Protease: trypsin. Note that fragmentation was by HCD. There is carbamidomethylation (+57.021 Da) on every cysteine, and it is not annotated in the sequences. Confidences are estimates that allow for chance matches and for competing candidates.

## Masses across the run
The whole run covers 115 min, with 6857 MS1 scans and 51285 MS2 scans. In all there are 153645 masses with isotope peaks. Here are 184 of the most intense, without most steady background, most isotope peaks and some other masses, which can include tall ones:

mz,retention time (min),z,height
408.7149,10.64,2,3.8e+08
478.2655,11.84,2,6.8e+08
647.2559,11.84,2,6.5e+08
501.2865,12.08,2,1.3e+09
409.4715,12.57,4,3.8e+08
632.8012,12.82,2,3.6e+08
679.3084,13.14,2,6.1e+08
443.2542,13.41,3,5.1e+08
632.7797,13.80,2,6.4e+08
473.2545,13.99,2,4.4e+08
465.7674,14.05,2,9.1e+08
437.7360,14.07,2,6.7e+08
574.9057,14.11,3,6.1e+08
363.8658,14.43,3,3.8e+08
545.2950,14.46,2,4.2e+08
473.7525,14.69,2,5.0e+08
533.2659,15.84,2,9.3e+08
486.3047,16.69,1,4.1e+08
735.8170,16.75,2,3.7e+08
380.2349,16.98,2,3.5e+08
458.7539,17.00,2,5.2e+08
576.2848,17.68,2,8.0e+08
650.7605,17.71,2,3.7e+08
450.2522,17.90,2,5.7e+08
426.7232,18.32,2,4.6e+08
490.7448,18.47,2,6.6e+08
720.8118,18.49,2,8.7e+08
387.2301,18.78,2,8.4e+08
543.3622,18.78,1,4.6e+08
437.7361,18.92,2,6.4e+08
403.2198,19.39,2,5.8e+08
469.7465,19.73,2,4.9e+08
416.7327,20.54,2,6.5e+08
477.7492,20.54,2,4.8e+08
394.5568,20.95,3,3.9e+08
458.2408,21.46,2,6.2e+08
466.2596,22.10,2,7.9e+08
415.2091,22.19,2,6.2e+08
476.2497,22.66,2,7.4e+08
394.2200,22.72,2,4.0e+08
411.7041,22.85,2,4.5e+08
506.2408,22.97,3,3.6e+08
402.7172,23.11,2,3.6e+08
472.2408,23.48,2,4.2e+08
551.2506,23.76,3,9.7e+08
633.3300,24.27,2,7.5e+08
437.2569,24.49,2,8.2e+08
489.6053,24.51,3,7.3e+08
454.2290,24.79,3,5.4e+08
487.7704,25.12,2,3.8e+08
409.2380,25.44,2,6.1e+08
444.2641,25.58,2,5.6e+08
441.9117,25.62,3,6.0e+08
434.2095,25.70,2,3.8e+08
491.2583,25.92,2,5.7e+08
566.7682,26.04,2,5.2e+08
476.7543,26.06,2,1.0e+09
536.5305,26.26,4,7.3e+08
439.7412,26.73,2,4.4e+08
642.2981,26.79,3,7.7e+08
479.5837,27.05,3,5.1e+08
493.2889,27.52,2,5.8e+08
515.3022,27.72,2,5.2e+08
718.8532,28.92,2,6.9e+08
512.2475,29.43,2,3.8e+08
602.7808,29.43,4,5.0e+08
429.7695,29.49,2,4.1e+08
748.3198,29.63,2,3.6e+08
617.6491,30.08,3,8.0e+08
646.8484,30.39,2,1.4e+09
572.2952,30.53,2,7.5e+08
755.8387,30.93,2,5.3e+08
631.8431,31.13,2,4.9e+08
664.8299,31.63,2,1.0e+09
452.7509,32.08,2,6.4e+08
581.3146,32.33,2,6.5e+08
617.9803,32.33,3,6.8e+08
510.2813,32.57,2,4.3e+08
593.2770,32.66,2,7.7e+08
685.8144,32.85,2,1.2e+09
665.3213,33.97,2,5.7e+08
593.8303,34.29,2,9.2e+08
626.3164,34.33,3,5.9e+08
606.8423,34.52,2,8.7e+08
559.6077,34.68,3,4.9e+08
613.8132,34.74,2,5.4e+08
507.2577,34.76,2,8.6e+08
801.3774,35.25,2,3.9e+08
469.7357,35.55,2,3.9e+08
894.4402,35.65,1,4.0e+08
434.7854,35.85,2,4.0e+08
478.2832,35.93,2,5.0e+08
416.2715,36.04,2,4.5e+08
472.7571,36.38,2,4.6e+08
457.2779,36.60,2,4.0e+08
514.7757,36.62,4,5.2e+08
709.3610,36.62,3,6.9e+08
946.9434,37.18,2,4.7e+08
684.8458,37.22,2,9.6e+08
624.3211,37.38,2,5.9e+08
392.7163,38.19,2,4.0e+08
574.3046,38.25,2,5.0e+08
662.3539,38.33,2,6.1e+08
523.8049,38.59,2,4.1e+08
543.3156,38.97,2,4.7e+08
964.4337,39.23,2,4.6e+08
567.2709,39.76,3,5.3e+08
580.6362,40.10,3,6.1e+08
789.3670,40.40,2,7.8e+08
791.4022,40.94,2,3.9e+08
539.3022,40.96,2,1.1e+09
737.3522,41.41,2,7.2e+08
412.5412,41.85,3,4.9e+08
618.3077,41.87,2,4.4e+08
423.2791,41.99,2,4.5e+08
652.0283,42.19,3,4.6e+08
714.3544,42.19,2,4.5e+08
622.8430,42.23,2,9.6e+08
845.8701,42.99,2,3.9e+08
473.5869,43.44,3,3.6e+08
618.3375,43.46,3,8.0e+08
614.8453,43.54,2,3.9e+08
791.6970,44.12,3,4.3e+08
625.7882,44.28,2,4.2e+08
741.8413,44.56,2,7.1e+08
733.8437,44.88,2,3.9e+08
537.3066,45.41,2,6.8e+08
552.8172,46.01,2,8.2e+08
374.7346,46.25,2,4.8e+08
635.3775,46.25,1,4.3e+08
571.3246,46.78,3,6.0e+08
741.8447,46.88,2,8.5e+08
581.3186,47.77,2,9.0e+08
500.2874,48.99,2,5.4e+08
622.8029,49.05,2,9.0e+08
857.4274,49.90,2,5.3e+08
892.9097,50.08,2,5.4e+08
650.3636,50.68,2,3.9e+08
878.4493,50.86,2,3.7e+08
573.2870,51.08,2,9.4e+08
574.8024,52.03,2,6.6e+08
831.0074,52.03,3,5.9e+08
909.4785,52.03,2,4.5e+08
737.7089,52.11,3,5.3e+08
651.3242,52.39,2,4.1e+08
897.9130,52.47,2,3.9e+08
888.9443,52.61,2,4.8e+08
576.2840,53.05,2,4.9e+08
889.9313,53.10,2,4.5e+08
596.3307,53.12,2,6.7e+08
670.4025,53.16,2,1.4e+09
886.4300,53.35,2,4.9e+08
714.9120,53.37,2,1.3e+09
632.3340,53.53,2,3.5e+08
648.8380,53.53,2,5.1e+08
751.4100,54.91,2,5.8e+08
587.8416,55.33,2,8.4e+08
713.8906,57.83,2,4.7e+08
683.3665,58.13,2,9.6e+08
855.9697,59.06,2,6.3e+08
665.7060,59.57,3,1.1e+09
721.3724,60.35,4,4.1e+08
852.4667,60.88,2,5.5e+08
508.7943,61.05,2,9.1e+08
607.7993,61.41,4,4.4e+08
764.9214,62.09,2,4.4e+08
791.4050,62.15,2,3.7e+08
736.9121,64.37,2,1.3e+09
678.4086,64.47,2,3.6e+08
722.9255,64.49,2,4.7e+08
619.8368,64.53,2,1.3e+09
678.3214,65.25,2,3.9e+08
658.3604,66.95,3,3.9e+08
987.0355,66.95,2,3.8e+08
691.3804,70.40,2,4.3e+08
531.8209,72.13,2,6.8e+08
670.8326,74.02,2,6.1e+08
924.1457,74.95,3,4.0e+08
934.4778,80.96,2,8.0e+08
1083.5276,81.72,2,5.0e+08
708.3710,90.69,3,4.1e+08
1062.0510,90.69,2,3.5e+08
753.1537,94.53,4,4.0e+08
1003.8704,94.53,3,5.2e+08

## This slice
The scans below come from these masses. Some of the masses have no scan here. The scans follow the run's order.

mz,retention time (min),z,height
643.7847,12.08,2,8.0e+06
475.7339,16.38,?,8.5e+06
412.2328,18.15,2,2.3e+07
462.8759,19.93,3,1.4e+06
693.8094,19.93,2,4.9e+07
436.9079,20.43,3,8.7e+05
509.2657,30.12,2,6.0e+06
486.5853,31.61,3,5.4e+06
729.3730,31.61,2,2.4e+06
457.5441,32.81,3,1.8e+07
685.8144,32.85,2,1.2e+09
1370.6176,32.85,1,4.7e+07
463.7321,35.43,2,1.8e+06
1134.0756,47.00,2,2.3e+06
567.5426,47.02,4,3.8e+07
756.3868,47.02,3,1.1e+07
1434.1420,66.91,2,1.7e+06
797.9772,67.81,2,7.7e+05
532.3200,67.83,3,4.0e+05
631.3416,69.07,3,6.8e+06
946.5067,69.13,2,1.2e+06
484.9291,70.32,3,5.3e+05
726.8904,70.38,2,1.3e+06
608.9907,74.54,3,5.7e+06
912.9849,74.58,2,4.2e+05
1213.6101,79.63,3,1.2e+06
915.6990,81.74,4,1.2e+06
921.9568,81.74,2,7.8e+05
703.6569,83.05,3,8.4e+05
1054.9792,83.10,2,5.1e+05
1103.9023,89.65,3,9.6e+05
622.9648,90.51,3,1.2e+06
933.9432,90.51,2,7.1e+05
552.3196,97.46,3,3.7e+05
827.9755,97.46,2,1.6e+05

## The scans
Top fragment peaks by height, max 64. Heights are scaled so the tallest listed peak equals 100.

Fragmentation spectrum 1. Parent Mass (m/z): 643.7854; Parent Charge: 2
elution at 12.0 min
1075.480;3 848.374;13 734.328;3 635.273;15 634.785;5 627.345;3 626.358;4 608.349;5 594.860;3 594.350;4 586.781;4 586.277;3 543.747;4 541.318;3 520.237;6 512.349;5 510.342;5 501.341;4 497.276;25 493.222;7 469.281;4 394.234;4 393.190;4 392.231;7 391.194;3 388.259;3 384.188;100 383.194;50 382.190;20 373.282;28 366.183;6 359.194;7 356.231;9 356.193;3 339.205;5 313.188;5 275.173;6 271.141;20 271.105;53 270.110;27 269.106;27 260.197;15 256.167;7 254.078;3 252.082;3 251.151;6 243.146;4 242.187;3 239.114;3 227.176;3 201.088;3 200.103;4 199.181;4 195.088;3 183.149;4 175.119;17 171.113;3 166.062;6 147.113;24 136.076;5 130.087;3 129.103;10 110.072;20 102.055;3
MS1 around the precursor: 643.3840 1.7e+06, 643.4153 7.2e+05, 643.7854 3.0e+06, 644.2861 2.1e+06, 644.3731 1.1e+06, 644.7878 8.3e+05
Rank 1: EATHNVDESER - strong
Fragment matches:
102.055  a1
110.072  imm(H)
175.119  y1
201.088  b2
391.194  y3
493.222  y8^2
520.237  y4
543.747  y9^2
634.785  parent-18^2
635.273  y5
734.328  y6
848.374  y7

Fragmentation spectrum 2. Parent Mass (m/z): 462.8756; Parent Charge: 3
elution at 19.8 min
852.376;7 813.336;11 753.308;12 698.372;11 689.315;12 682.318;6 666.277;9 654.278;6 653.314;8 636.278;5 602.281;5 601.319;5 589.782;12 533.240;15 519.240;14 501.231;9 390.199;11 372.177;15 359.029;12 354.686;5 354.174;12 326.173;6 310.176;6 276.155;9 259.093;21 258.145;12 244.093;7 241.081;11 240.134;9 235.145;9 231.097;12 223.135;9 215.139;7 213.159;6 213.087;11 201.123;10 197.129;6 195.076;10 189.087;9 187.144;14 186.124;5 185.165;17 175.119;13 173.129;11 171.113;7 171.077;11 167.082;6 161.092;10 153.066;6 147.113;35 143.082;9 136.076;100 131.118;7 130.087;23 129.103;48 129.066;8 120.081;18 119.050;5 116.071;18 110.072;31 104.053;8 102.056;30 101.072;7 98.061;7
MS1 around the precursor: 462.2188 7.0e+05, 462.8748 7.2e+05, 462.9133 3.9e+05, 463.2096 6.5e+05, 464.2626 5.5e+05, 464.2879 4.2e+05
Rank 1: EEIVYSM(ox)ENEK - very strong
Fragment matches:
102.056  a1
104.053  imm(M)
129.103  y1-18
130.087  y1-17
136.076  imm(Y)
147.113  y1
185.165  internal IV-28
213.159  internal IV
231.097  a2
241.081  b2-18
244.093  internal EN
258.145  y2-18
259.093  b2
276.155  y2
372.177  b3
390.199  y3
501.231  y4-18
519.240  y4
602.281  y5-64
666.277  y5
689.315  y6-64
753.308  y6
852.376  y7-64

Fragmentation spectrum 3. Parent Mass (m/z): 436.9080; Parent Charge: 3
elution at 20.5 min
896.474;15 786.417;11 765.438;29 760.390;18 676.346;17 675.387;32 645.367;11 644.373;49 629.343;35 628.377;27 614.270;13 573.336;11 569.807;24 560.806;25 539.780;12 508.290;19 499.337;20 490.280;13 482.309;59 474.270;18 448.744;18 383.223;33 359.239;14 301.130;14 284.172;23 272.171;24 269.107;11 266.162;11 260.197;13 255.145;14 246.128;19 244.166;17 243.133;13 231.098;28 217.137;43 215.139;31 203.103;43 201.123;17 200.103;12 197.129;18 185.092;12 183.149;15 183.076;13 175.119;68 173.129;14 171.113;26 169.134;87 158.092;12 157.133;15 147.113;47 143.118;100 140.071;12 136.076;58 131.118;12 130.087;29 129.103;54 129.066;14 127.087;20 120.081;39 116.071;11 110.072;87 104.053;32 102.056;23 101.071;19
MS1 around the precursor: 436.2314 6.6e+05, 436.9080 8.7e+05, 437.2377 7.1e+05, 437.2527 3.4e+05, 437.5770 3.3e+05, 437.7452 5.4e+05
Rank 1: AVELMHEVRPK - very strong
Fragment matches:
102.056  imm(E)
104.053  imm(M)
110.072  imm(H)
129.103  y1-18
130.087  y1-17
143.118  a2
147.113  y1
171.113  b2
244.166  y2
383.223  y6^2
448.744  y7^2
482.309  y4-17
499.337  y4
560.806  y9-18^2
569.807  y9^2
628.377  y5
765.438  y6
896.474  y7

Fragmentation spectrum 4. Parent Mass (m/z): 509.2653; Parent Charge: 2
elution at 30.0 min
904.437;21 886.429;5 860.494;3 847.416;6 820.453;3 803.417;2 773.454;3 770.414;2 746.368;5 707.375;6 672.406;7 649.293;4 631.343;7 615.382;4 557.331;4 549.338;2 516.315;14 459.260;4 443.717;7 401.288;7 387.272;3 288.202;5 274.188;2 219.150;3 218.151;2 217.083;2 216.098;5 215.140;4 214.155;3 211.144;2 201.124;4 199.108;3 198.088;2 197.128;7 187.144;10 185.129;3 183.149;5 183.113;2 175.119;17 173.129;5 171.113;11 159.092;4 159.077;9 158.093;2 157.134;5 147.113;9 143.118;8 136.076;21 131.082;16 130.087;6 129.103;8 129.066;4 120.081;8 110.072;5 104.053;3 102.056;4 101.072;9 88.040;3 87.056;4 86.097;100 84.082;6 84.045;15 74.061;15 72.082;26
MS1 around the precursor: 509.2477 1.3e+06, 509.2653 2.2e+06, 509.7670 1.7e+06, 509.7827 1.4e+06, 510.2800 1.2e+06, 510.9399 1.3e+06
Rank 1: IGTDDDLIR - very strong
Fragment matches:
74.061  imm(T)
86.097  imm(L/I)
88.040  imm(D)
131.082  internal GT-28
143.118  a2
158.093  y1-17
159.077  internal GT
171.113  b2
175.119  y1
217.083  internal TD
288.202  y2
401.288  y3
443.717  y8-18^2
516.315  y4
631.343  y5
746.368  y6
847.416  y7
886.429  y8-18
904.437  y8

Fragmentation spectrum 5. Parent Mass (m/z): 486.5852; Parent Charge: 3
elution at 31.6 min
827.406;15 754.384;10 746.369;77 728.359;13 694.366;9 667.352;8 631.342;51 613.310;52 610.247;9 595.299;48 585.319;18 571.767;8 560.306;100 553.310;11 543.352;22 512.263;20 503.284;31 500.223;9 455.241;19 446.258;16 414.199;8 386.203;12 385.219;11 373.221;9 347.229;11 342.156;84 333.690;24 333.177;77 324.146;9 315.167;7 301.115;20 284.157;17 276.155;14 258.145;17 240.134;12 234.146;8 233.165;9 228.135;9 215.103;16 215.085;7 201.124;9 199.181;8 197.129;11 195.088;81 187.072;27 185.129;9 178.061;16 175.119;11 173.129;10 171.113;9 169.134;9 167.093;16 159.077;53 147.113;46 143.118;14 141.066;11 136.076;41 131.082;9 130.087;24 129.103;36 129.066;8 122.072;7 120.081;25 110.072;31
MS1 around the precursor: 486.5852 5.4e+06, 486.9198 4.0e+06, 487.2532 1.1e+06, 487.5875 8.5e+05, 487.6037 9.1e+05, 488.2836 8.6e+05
Rank 1: GHFIGTVDAGGIGEK - very strong
Fragment matches:
110.072  imm(H)
120.081  imm(F)
129.066  internal AG
129.103  y1-18
130.087  y1-17
131.082  internal GT-28
141.066  internal GT-18
143.118  internal IG-28
147.113  y1
159.077  internal GT
167.093  y3^2
171.113  internal IG
173.129  internal TV-28
187.072  internal DA
195.088  b2
201.124  internal TV
215.103  internal VD
228.135  internal GGI
258.145  y2-18
276.155  y2
301.115  internal DAGG
315.167  y3-18
324.146  b3-18
333.177  y3
342.156  b3
446.258  y4
455.241  b4
503.284  y5
512.263  b5
560.306  y6
585.319  a6
595.299  b6-18
613.310  b6
631.342  y7
694.366  b7-18
728.359  y8-18
746.369  y8
827.406  b8

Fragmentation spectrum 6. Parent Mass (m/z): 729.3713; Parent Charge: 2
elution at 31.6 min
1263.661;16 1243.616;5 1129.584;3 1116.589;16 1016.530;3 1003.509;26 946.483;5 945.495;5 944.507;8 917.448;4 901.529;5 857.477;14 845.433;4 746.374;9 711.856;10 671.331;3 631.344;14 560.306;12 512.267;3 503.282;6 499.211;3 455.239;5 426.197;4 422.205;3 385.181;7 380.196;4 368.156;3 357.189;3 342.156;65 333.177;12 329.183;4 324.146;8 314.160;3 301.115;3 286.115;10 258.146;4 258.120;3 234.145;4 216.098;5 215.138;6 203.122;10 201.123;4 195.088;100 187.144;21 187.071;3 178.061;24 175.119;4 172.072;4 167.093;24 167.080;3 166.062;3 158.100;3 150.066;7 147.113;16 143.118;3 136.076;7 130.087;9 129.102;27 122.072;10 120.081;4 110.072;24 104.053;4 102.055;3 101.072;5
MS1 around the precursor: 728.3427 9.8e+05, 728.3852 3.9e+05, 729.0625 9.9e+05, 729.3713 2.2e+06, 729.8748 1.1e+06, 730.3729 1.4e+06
Same neutral mass as scan 5, at another charge and at about the same time. Recurring here: scan 5's b4, b5, y1, y3, y5, y6, y7 and y8.
Rank 1: GHFIGTVDAGGIGEK - very strong
Fragment matches:
102.055  imm(E)
110.072  imm(H)
120.081  imm(F)
129.102  y1-18
130.087  y1-17
147.113  y1
167.093  a2
187.071  internal DA
195.088  b2
201.123  internal TV
258.146  y2-18
301.115  internal DAGG
314.160  a3
324.146  b3-18
333.177  y3
342.156  b3
455.239  b4
503.282  y5
512.267  b5
560.306  y6
631.344  y7
746.374  y8
845.433  y9
946.483  y10
1003.509  y11
1116.589  y12
1263.661  y13

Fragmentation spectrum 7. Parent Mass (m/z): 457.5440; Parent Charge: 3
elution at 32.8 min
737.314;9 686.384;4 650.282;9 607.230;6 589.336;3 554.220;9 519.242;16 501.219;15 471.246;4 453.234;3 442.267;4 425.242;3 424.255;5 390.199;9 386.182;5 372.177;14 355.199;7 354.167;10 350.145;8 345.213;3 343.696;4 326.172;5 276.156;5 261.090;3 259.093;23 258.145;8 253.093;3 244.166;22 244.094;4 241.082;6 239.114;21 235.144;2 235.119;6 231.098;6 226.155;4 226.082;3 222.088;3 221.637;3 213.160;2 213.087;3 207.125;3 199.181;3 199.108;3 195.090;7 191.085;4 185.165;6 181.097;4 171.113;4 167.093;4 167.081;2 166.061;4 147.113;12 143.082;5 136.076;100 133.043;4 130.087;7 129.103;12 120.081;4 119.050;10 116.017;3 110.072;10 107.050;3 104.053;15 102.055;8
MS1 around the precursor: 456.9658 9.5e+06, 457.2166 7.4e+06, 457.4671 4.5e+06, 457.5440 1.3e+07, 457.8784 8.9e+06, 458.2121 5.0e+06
Compared with scan 2, this peptide measures about 15.99 Da lighter. Shared peaks include scan 2's b2, b3, y1, y2, y3 and y4. Shifted by that mass: that scan's y5 to 650.282, y6 to 737.314.
Rank 1: EEIVYSMENEK - very strong
Fragment matches:
102.055  a1
104.053  imm(M)
129.103  y1-18
130.087  y1-17
136.076  imm(Y)
147.113  y1
185.165  internal IV-28
213.160  internal IV
226.082  internal EN-18
231.098  a2
241.082  b2-18
244.094  internal EN
258.145  y2-18
259.093  b2
261.090  internal ME
276.156  y2
354.167  b3-18
372.177  b3
390.199  y3
453.234  b4-18
471.246  b4
519.242  y4
650.282  y5
737.314  y6

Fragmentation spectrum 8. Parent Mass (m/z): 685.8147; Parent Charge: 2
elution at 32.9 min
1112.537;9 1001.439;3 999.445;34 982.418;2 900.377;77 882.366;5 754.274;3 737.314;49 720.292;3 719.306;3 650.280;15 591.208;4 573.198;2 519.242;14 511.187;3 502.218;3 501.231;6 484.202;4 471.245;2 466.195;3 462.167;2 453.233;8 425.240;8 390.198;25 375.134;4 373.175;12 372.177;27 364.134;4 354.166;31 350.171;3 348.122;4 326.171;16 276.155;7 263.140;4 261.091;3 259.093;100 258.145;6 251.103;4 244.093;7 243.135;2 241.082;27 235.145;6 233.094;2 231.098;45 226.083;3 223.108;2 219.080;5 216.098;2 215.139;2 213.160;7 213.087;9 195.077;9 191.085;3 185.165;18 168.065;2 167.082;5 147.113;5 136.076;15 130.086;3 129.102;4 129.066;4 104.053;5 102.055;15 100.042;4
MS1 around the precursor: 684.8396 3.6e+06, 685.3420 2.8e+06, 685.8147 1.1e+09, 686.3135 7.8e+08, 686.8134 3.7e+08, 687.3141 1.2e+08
Same neutral mass as scan 7, at another charge and at about the same time. The peaks in common include scan 7's b3, b4, y1, y2, y3, y4, y5 and y6.
Rank 1: EEIVYSMENEK - very strong
Fragment matches:
102.055  a1
104.053  imm(M)
129.102  y1-18
130.086  y1-17
136.076  imm(Y)
147.113  y1
185.165  internal IV-28
191.085  internal SM-28
213.160  internal IV
215.139  internal EI-28
216.098  internal EN-28
219.080  internal SM
223.108  internal YS-28
226.083  internal EN-18
231.098  a2
233.094  internal ME-28
235.145  internal VY-28
241.082  b2-18
243.135  internal EI
244.093  internal EN
251.103  internal YS
258.145  y2-18
259.093  b2
261.091  internal ME
263.140  internal VY
276.155  y2
348.122  internal SME
350.171  internal VYS
354.166  b3-18
372.177  b3
373.175  y3-17
375.134  internal MEN
390.198  y3
453.233  b4-18
462.167  internal SMEN
471.245  b4
501.231  y4-18
502.218  y4-17
511.187  internal YSME
519.242  y4
650.280  y5
719.306  y6-18
720.292  y6-17
737.314  y6
882.366  y7-18
900.377  y7
982.418  y8-17
999.445  y8
1112.537  y9

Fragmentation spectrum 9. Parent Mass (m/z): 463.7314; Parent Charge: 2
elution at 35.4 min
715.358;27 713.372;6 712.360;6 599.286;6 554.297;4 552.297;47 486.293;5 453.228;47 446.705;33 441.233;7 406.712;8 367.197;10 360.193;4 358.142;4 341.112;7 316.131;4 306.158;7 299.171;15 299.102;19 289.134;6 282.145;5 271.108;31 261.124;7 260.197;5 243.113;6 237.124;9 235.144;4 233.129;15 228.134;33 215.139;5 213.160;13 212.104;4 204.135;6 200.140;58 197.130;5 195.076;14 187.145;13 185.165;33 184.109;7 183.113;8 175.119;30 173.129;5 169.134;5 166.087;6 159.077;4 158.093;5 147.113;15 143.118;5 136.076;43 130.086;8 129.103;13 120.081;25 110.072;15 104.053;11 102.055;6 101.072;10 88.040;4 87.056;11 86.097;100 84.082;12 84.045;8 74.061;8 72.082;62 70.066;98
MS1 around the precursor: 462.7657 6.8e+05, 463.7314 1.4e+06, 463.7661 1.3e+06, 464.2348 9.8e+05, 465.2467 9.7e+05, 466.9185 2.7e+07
Rank 1: NPYVFMR - very strong
Fragment matches:
70.066  imm(P)
72.082  imm(V)
87.056  a1
104.053  imm(M)
120.081  imm(F)
136.076  imm(Y)
158.093  y1-17
175.119  y1
184.109  a2
195.076  b2-17
212.104  b2
233.129  internal PY-28
261.124  internal PY
289.134  y2-17
306.158  y2
358.142  b3-17
360.193  internal PYV
406.712  y6^2
453.228  y3
552.297  y4
715.358  y5

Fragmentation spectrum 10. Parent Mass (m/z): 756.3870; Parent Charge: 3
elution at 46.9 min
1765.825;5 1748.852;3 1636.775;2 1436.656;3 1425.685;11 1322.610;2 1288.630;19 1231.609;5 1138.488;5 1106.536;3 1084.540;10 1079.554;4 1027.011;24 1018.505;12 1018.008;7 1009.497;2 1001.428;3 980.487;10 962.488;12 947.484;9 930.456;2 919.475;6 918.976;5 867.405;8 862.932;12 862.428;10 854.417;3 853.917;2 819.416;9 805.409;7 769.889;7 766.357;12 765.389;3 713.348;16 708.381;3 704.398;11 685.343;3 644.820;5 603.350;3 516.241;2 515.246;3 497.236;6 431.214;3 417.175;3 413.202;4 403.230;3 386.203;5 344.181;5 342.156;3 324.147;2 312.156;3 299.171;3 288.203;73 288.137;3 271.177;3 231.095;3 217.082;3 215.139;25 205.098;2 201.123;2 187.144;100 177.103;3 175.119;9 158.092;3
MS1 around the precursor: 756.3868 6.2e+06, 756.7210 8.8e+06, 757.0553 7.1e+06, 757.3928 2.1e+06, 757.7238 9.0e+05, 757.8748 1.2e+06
Rank 1: TIESLNALHGFHQDTTVDLR - very strong
Fragment matches:
158.092  y1-17
175.119  y1
177.103  internal GF-28
187.144  a2
201.123  internal SL
205.098  internal GF
215.139  b2
217.082  internal ES
271.177  y2-17
288.203  y2
299.171  internal LNA
342.156  internal HGF
344.181  b3
386.203  y3-17
403.230  y3
413.202  b4-18
431.214  b4
603.350  y5
644.820  y11^2
704.398  y6
713.348  y12^2
769.889  y13^2
805.409  y14^2
819.416  y7
853.917  y15-17^2
854.417  y15-17^2 isotope
862.428  y15^2
862.932  y15^2 isotope
918.976  y16^2
919.475  y16^2 isotope
930.456  y8-17
947.484  y8
962.488  y17^2
1018.008  y18-18^2
1018.505  y18-17^2
1027.011  y18^2
1084.540  y9
1231.609  y10
1288.630  y11
1425.685  y12

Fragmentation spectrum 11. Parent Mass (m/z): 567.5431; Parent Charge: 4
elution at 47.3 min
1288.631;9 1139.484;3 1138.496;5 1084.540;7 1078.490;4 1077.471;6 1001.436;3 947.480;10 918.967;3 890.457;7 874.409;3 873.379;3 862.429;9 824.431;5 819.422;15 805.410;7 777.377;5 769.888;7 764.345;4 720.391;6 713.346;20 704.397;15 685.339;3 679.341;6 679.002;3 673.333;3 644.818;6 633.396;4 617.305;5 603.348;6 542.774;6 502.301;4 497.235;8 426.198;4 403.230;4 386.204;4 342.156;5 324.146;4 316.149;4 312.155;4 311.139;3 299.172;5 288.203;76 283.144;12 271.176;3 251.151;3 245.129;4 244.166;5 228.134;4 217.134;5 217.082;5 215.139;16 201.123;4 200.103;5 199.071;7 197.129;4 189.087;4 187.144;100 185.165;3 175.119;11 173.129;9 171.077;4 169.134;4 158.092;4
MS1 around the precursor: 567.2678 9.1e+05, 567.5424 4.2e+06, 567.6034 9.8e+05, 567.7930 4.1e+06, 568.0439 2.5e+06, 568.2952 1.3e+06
The same neutral mass as scan 10, at another charge and at about the same time. Recurring here: scan 10's y9, y11, y11^2, y12^2, y13^2, y14^2, y15^2 and y16^2.
Rank 1: TIESLNALHGFHQDTTVDLR - very strong
Fragment matches:
158.092  y1-17
173.129  internal SL-28
175.119  y1
187.144  a2
189.087  internal ES-28
197.129  b2-18
199.071  internal ES-18
201.123  internal SL
215.139  b2
217.082  internal ES
228.134  internal LN
251.151  internal LH
271.176  y2-17
288.203  y2
299.172  internal LNA
316.149  internal TVD
342.156  internal HGF
386.204  y3-17
403.230  y3
502.301  y4
542.774  y9^2
603.348  y5
644.818  y11^2
704.397  y6
713.346  y12^2
769.888  y13^2
805.410  y14^2
819.422  y7
862.429  y15^2
918.967  y16^2
947.480  y8
1084.540  y9
1288.631  y11

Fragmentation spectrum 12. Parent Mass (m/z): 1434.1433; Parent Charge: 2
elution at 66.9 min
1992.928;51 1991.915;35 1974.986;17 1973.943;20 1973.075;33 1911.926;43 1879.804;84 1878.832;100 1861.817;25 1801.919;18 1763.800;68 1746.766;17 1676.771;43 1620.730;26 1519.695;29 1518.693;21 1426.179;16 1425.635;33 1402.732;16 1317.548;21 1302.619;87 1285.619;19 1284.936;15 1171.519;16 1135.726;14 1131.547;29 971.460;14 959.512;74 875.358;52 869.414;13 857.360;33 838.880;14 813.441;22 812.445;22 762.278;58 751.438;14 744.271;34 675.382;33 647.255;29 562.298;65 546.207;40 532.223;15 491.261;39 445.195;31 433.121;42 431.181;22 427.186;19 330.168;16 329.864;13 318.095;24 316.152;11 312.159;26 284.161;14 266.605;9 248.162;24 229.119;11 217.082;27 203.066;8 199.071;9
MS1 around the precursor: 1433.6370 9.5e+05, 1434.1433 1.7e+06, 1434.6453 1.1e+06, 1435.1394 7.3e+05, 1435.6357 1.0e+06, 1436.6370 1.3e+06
Rank 1: no reliable match

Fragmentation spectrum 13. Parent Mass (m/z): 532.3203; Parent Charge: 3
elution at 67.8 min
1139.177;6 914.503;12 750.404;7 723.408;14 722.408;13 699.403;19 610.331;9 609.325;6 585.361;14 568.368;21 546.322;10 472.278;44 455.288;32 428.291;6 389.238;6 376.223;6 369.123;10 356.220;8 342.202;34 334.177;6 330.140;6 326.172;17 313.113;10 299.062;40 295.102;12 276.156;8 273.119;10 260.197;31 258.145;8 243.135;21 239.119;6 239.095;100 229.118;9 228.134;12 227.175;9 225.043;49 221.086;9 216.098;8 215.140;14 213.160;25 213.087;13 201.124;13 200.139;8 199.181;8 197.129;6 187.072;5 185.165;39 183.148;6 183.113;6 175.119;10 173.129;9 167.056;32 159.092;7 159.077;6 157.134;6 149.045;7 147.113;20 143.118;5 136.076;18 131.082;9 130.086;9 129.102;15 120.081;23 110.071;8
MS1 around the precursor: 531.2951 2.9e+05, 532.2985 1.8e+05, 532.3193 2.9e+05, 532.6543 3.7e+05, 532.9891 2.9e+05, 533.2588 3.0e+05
Rank 1: LVELIISQNLPDLK - very strong
Fragment matches:
129.102  y1-18
130.086  y1-17
147.113  y1
185.165  a2
213.160  b2
260.197  y2
326.172  internal LPD
330.140  internal SQN
342.202  b3
356.220  internal ELI
455.288  b4
472.278  y4
568.368  b5
585.361  y5
699.403  y6
914.503  y8
Likely also present: SANLVGQSIIGYLEK [z=3] - b2 159.077, b3 273.119, y2 276.156, y3 389.238, y5 609.325, y6 722.408

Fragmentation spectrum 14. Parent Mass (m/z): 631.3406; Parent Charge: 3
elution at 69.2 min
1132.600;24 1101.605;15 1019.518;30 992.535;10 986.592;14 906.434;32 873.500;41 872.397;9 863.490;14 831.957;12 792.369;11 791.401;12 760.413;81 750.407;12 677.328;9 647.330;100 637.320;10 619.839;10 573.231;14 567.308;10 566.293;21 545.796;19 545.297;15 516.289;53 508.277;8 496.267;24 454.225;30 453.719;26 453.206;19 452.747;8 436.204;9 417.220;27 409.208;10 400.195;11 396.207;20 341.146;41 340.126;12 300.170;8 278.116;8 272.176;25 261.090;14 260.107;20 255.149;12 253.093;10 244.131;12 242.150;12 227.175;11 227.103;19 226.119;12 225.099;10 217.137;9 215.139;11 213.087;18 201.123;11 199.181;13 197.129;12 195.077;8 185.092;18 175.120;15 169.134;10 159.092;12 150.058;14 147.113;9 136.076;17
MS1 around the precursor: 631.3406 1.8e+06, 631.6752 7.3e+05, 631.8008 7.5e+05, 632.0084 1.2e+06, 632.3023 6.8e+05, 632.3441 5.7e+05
Rank 1: DPQLISHDILIMVNQR - very strong
Fragment matches:
175.120  y1
185.092  a2
195.077  b2-18
199.181  internal LI-28
201.123  internal IS
213.087  b2
225.099  internal SH
226.119  internal PQ
227.175  internal LI
242.150  internal QL
253.093  internal HD
340.126  internal SHD
341.146  b3
396.207  b7^2
400.195  y3-17
417.220  y3
453.719  b8^2
454.225  b4
516.289  y4
567.308  b5
619.839  y10^2
637.320  b6-17
647.330  y5
760.413  y6
791.401  b7
831.957  y14-17^2
873.500  y7
906.434  b8
986.592  y8
1019.518  b9
1101.605  y9
1132.600  b10

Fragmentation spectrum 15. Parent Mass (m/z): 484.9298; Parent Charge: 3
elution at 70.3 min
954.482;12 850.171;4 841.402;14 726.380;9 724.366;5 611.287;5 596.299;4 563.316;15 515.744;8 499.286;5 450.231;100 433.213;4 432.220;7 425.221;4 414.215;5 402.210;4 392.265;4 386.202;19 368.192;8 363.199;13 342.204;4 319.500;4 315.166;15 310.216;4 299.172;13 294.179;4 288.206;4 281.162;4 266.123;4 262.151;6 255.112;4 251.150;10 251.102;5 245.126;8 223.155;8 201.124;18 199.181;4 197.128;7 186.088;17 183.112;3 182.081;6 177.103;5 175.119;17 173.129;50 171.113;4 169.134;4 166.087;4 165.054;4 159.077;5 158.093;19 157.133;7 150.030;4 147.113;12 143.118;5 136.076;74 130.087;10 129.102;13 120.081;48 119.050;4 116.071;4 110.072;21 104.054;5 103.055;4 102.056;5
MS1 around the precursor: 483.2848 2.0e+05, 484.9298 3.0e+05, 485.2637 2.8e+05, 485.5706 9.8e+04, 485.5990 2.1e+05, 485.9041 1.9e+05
Rank 1: SINAILDYISTSR - very strong
Fragment matches:
136.076  imm(Y)
158.093  y1-17
173.129  a2
175.119  y1
183.112  b2-18
186.088  internal NA
201.124  b2
245.126  y2-17
262.151  y2
299.172  internal INA
315.166  b3
342.204  internal ILD
363.199  y3
368.192  b4-18
386.202  b4
432.220  y4-18
450.231  y4
499.286  b5
563.316  y5
726.380  y6
841.402  y7
954.482  y8

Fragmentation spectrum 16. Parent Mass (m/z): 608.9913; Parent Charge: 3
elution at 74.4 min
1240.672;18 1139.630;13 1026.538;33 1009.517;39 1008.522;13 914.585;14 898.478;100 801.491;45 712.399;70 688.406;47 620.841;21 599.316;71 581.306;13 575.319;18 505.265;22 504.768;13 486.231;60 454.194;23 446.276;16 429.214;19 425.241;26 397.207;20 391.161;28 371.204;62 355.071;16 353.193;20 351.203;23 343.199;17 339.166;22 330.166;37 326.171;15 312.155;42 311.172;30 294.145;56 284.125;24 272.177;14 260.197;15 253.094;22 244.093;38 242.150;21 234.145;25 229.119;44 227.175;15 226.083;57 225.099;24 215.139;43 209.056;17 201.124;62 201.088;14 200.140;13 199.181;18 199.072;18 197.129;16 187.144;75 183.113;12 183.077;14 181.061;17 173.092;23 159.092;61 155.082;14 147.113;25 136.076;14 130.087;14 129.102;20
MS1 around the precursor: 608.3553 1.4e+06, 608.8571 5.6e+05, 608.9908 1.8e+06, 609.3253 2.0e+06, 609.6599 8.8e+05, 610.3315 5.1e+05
Rank 1: ENIDITLQWLIDHSK - very strong
Fragment matches:
129.102  y1-18
130.087  y1-17
147.113  y1
159.092  imm(W)
187.144  internal IT-28
197.129  internal IT-18
199.181  internal LI-28
201.124  internal ID-28
215.139  internal IT
225.099  internal HS
226.083  b2-18
227.175  internal LI
229.119  internal ID
234.145  y2
242.150  internal LQ
244.093  b2
253.094  internal DH
312.155  internal DIT-18
330.166  internal DIT
339.166  b3-18
343.199  internal TLQ
353.193  y3-18
371.204  y3
454.194  b4-18
486.231  y4
504.768  y8-18^2
581.306  y5-18
599.316  y5
620.841  y10^2
712.399  y6
898.478  y7
1008.522  y8-18
1009.517  y8-17
1026.538  y8
1139.630  y9
1240.672  y10
Likely also present: EATLLLEWIK [z=2] - b2 201.088, y2 260.197, y3 446.276, y4 575.319, y5 688.406, y6 801.491

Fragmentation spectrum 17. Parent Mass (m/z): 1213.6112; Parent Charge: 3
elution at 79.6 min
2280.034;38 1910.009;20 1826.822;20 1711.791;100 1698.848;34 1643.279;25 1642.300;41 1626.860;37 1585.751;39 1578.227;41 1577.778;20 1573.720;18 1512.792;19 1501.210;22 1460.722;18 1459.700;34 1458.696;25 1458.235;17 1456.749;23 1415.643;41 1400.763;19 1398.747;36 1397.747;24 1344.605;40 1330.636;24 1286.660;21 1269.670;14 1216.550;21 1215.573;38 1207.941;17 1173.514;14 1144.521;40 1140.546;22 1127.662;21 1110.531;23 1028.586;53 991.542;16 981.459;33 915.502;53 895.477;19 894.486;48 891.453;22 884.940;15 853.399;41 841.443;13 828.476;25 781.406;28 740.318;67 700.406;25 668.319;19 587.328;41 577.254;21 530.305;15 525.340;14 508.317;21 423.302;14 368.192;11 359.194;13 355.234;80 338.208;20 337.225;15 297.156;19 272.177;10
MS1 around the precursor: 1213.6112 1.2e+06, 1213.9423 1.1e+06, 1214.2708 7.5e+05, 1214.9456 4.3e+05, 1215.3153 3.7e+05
Rank 1: QLLIGIQDLLNHPNIEDPAQAEAYQIYCQNR with an M+1 precursor - very strong
Fragment matches:
297.156  internal PAQ
337.225  b3-18
338.208  b3-17
355.234  b3
368.192  internal PAQA
508.317  b5-17
525.340  b5
577.254  y4
740.318  y5
853.399  y6
981.459  y7
1144.521  y8
1215.573  y9
1344.605  y10
1415.643  y11
1585.751  y27^2
1642.300  y28^2
1698.848  y29^2
1711.791  y14
1826.822  y15
1910.009  b17-17
2280.034  y19

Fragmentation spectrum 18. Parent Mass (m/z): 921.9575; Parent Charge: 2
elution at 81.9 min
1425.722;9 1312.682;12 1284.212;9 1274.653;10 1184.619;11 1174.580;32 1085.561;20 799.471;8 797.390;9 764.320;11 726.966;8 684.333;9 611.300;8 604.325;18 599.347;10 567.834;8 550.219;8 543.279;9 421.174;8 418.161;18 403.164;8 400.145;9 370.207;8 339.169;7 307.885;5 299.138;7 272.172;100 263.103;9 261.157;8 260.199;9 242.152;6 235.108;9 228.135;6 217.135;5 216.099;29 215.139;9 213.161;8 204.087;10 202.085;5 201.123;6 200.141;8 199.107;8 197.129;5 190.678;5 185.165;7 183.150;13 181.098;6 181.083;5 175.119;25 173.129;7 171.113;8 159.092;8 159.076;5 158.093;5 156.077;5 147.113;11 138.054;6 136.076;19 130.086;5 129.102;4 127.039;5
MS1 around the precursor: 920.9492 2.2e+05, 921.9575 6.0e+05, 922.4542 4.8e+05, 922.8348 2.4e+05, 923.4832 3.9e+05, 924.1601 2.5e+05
Rank 1: SQSDIQVFFGFVTDPR - strong
Fragment matches:
158.093  y1-17
175.119  y1
216.099  b2
272.172  y2
400.145  b4-18
418.161  b4
543.279  y9^2
1085.561  y9
1184.619  y10
1312.682  y11

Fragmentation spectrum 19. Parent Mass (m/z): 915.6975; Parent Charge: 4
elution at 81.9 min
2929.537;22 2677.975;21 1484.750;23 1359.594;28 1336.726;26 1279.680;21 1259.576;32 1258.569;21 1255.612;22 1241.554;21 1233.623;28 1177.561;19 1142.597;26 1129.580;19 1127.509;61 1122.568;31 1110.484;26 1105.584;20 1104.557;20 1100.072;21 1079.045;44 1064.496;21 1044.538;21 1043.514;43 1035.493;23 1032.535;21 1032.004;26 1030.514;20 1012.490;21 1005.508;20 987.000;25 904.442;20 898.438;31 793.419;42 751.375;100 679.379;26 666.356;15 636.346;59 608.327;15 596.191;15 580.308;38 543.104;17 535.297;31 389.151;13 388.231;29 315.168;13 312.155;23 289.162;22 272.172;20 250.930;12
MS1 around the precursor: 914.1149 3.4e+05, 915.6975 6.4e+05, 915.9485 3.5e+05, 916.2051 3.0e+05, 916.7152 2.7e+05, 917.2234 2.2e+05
Rank 1: unassigned

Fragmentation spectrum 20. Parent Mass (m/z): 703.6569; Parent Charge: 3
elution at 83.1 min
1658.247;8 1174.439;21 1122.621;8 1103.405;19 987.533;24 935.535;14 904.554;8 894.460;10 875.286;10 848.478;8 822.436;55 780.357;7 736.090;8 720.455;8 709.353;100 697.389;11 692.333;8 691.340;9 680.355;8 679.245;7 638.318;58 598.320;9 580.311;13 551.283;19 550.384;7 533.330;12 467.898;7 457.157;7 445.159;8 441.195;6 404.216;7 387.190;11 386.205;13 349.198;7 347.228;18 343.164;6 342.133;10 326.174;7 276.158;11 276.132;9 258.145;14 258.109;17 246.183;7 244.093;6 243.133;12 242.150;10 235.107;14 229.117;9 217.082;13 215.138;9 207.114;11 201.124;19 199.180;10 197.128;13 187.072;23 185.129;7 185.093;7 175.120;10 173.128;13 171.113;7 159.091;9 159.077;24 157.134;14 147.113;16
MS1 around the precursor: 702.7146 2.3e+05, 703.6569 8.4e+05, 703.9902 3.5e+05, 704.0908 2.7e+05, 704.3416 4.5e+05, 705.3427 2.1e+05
Rank 1: GEADEEEDLDALLASFQEK - very strong
Fragment matches:
147.113  y1
157.134  internal AL-28
159.077  a2
185.129  internal AL
187.072  b2
201.124  internal DL-28
207.114  internal SF-28
229.117  internal DL
235.107  internal SF
258.109  b3
258.145  y2-18
276.158  y2
386.205  y3-18
387.190  y3-17
404.216  y3
445.159  internal EADE
551.283  y4
638.318  y5
691.340  y6-18
692.333  y6-17
709.353  y6
822.436  y7
875.286  b8
1103.405  b10
1174.439  b11

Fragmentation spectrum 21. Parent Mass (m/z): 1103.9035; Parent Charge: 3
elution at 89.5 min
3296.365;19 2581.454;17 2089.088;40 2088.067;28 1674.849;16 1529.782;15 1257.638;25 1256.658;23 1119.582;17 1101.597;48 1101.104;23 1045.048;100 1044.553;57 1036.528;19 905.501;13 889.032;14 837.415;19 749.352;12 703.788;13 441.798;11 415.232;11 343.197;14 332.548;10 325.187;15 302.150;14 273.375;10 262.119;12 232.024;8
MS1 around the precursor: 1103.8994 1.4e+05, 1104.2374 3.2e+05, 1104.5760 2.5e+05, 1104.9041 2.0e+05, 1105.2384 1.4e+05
Rank 1: AGLTYNDFNILPGFINFGVHDVSLETNITK - weak
Fragment matches:
262.119  internal FN
302.150  internal PGF
325.187  b4-18
343.197  b4
837.415  y15^2
905.501  y8
1044.553  y19^2
1045.048  y19^2 isotope
1101.104  y20^2
1101.597  y10-18
1119.582  y10
1256.658  y11
2088.067  y19
2089.088  y19 isotope

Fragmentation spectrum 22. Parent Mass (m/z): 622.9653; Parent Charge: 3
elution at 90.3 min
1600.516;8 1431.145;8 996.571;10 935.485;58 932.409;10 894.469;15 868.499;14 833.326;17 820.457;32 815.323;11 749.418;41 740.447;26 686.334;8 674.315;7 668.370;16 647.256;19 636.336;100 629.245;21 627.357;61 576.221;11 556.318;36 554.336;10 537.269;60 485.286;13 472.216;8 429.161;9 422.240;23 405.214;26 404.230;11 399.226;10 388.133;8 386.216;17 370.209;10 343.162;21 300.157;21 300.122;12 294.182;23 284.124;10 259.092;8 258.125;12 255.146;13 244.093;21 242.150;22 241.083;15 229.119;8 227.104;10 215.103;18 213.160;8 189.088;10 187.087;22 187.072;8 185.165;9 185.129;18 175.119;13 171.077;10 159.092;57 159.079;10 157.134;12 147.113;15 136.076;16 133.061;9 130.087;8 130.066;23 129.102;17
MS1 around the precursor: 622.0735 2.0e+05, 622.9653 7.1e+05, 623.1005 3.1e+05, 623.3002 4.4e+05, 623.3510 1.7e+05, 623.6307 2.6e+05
Rank 1: TSEEEAWVDAIVDQFK - very strong
Fragment matches:
129.102  y1-18
130.087  y1-17
147.113  y1
159.092  imm(W)
171.077  b2-18
185.165  internal IV-28
187.072  internal DA
189.088  b2
213.160  internal IV
215.103  internal VD
241.083  internal EE-18
244.093  internal DQ
258.125  internal AW
259.092  internal EE
294.182  y2
300.122  b3-18
300.157  internal DAI
343.162  internal VDQ
399.226  internal VDAI
404.230  y3-18
405.214  y3-17
422.240  y3
429.161  b4-18
537.269  y4
576.221  b5
629.245  b6-18
636.336  y5
647.256  b6
749.418  y6
815.323  b7-18
820.457  y7
833.326  b7
932.409  b8
935.485  y8
Likely also present: ALIQQNPEMLAAVLQQLAAVNPR [z=4] - y1 175.119, b2 185.129, y3 386.216, y4 485.286, y5 556.318, y6 627.357, b6 668.370, y7 740.447, y8 868.499, b8 894.469

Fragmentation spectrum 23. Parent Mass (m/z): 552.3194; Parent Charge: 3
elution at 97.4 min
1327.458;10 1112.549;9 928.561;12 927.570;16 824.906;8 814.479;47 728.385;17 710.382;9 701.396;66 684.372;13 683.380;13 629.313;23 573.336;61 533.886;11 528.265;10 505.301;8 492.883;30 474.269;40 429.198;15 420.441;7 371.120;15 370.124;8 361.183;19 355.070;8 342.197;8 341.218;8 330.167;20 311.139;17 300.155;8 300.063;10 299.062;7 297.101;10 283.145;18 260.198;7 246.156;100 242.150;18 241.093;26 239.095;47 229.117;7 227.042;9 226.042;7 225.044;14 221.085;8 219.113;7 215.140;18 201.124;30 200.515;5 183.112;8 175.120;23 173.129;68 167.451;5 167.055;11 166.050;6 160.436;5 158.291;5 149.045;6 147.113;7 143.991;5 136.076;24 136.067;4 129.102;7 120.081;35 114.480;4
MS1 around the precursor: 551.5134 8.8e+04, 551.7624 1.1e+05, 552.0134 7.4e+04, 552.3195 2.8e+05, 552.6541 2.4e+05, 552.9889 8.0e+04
Rank 1: TVEIADVIIQVLDAR - very strong
Fragment matches:
173.129  a2
175.120  y1
183.112  b2-18
201.124  b2
229.117  internal VE
242.150  internal IQ
246.156  y2
300.155  internal IAD
330.167  b3
341.218  internal IQV
342.197  y6-18^2
361.183  y3
429.198  internal EIAD
474.269  y4
573.336  y5
629.313  b6
683.380  y6-18
684.372  y6-17
701.396  y6
728.385  b7
814.479  y7
927.570  y8

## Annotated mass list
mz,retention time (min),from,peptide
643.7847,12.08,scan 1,EATHNVDESER
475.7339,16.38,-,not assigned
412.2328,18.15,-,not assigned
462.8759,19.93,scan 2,EEIVYSM(ox)ENEK
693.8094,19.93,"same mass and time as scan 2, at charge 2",EEIVYSM(ox)ENEK
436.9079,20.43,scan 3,AVELMHEVRPK
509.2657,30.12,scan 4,IGTDDDLIR
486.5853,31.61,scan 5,GHFIGTVDAGGIGEK
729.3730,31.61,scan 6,GHFIGTVDAGGIGEK
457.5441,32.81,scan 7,EEIVYSMENEK
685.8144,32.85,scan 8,EEIVYSMENEK
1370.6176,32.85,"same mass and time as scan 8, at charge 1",EEIVYSMENEK
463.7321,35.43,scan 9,NPYVFMR
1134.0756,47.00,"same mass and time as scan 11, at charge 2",TIESLNALHGFHQDTTVDLR
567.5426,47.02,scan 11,TIESLNALHGFHQDTTVDLR
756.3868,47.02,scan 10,TIESLNALHGFHQDTTVDLR
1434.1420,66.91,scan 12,not assigned
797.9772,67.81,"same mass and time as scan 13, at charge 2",LVELIISQNLPDLK
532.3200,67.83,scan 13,LVELIISQNLPDLK
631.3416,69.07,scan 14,DPQLISHDILIMVNQR
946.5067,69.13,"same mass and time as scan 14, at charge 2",DPQLISHDILIMVNQR
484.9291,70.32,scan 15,SINAILDYISTSR
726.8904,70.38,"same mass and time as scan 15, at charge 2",SINAILDYISTSR
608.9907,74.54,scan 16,ENIDITLQWLIDHSK
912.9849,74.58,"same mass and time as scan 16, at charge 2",ENIDITLQWLIDHSK
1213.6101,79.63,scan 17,QLLIGIQDLLNHPNIEDPAQAEAYQIYCQNR with an M+1 precursor
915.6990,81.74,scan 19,not assigned
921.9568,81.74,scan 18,SQSDIQVFFGFVTDPR
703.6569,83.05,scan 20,GEADEEEDLDALLASFQEK
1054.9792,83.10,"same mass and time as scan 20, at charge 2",GEADEEEDLDALLASFQEK
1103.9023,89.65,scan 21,AGLTYNDFNILPGFINFGVHDVSLETNITK (uncertain)
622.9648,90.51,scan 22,TSEEEAWVDAIVDQFK
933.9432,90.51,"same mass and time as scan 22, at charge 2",TSEEEAWVDAIVDQFK
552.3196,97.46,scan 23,TVEIADVIIQVLDAR
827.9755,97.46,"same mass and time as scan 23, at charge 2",TVEIADVIIQVLDAR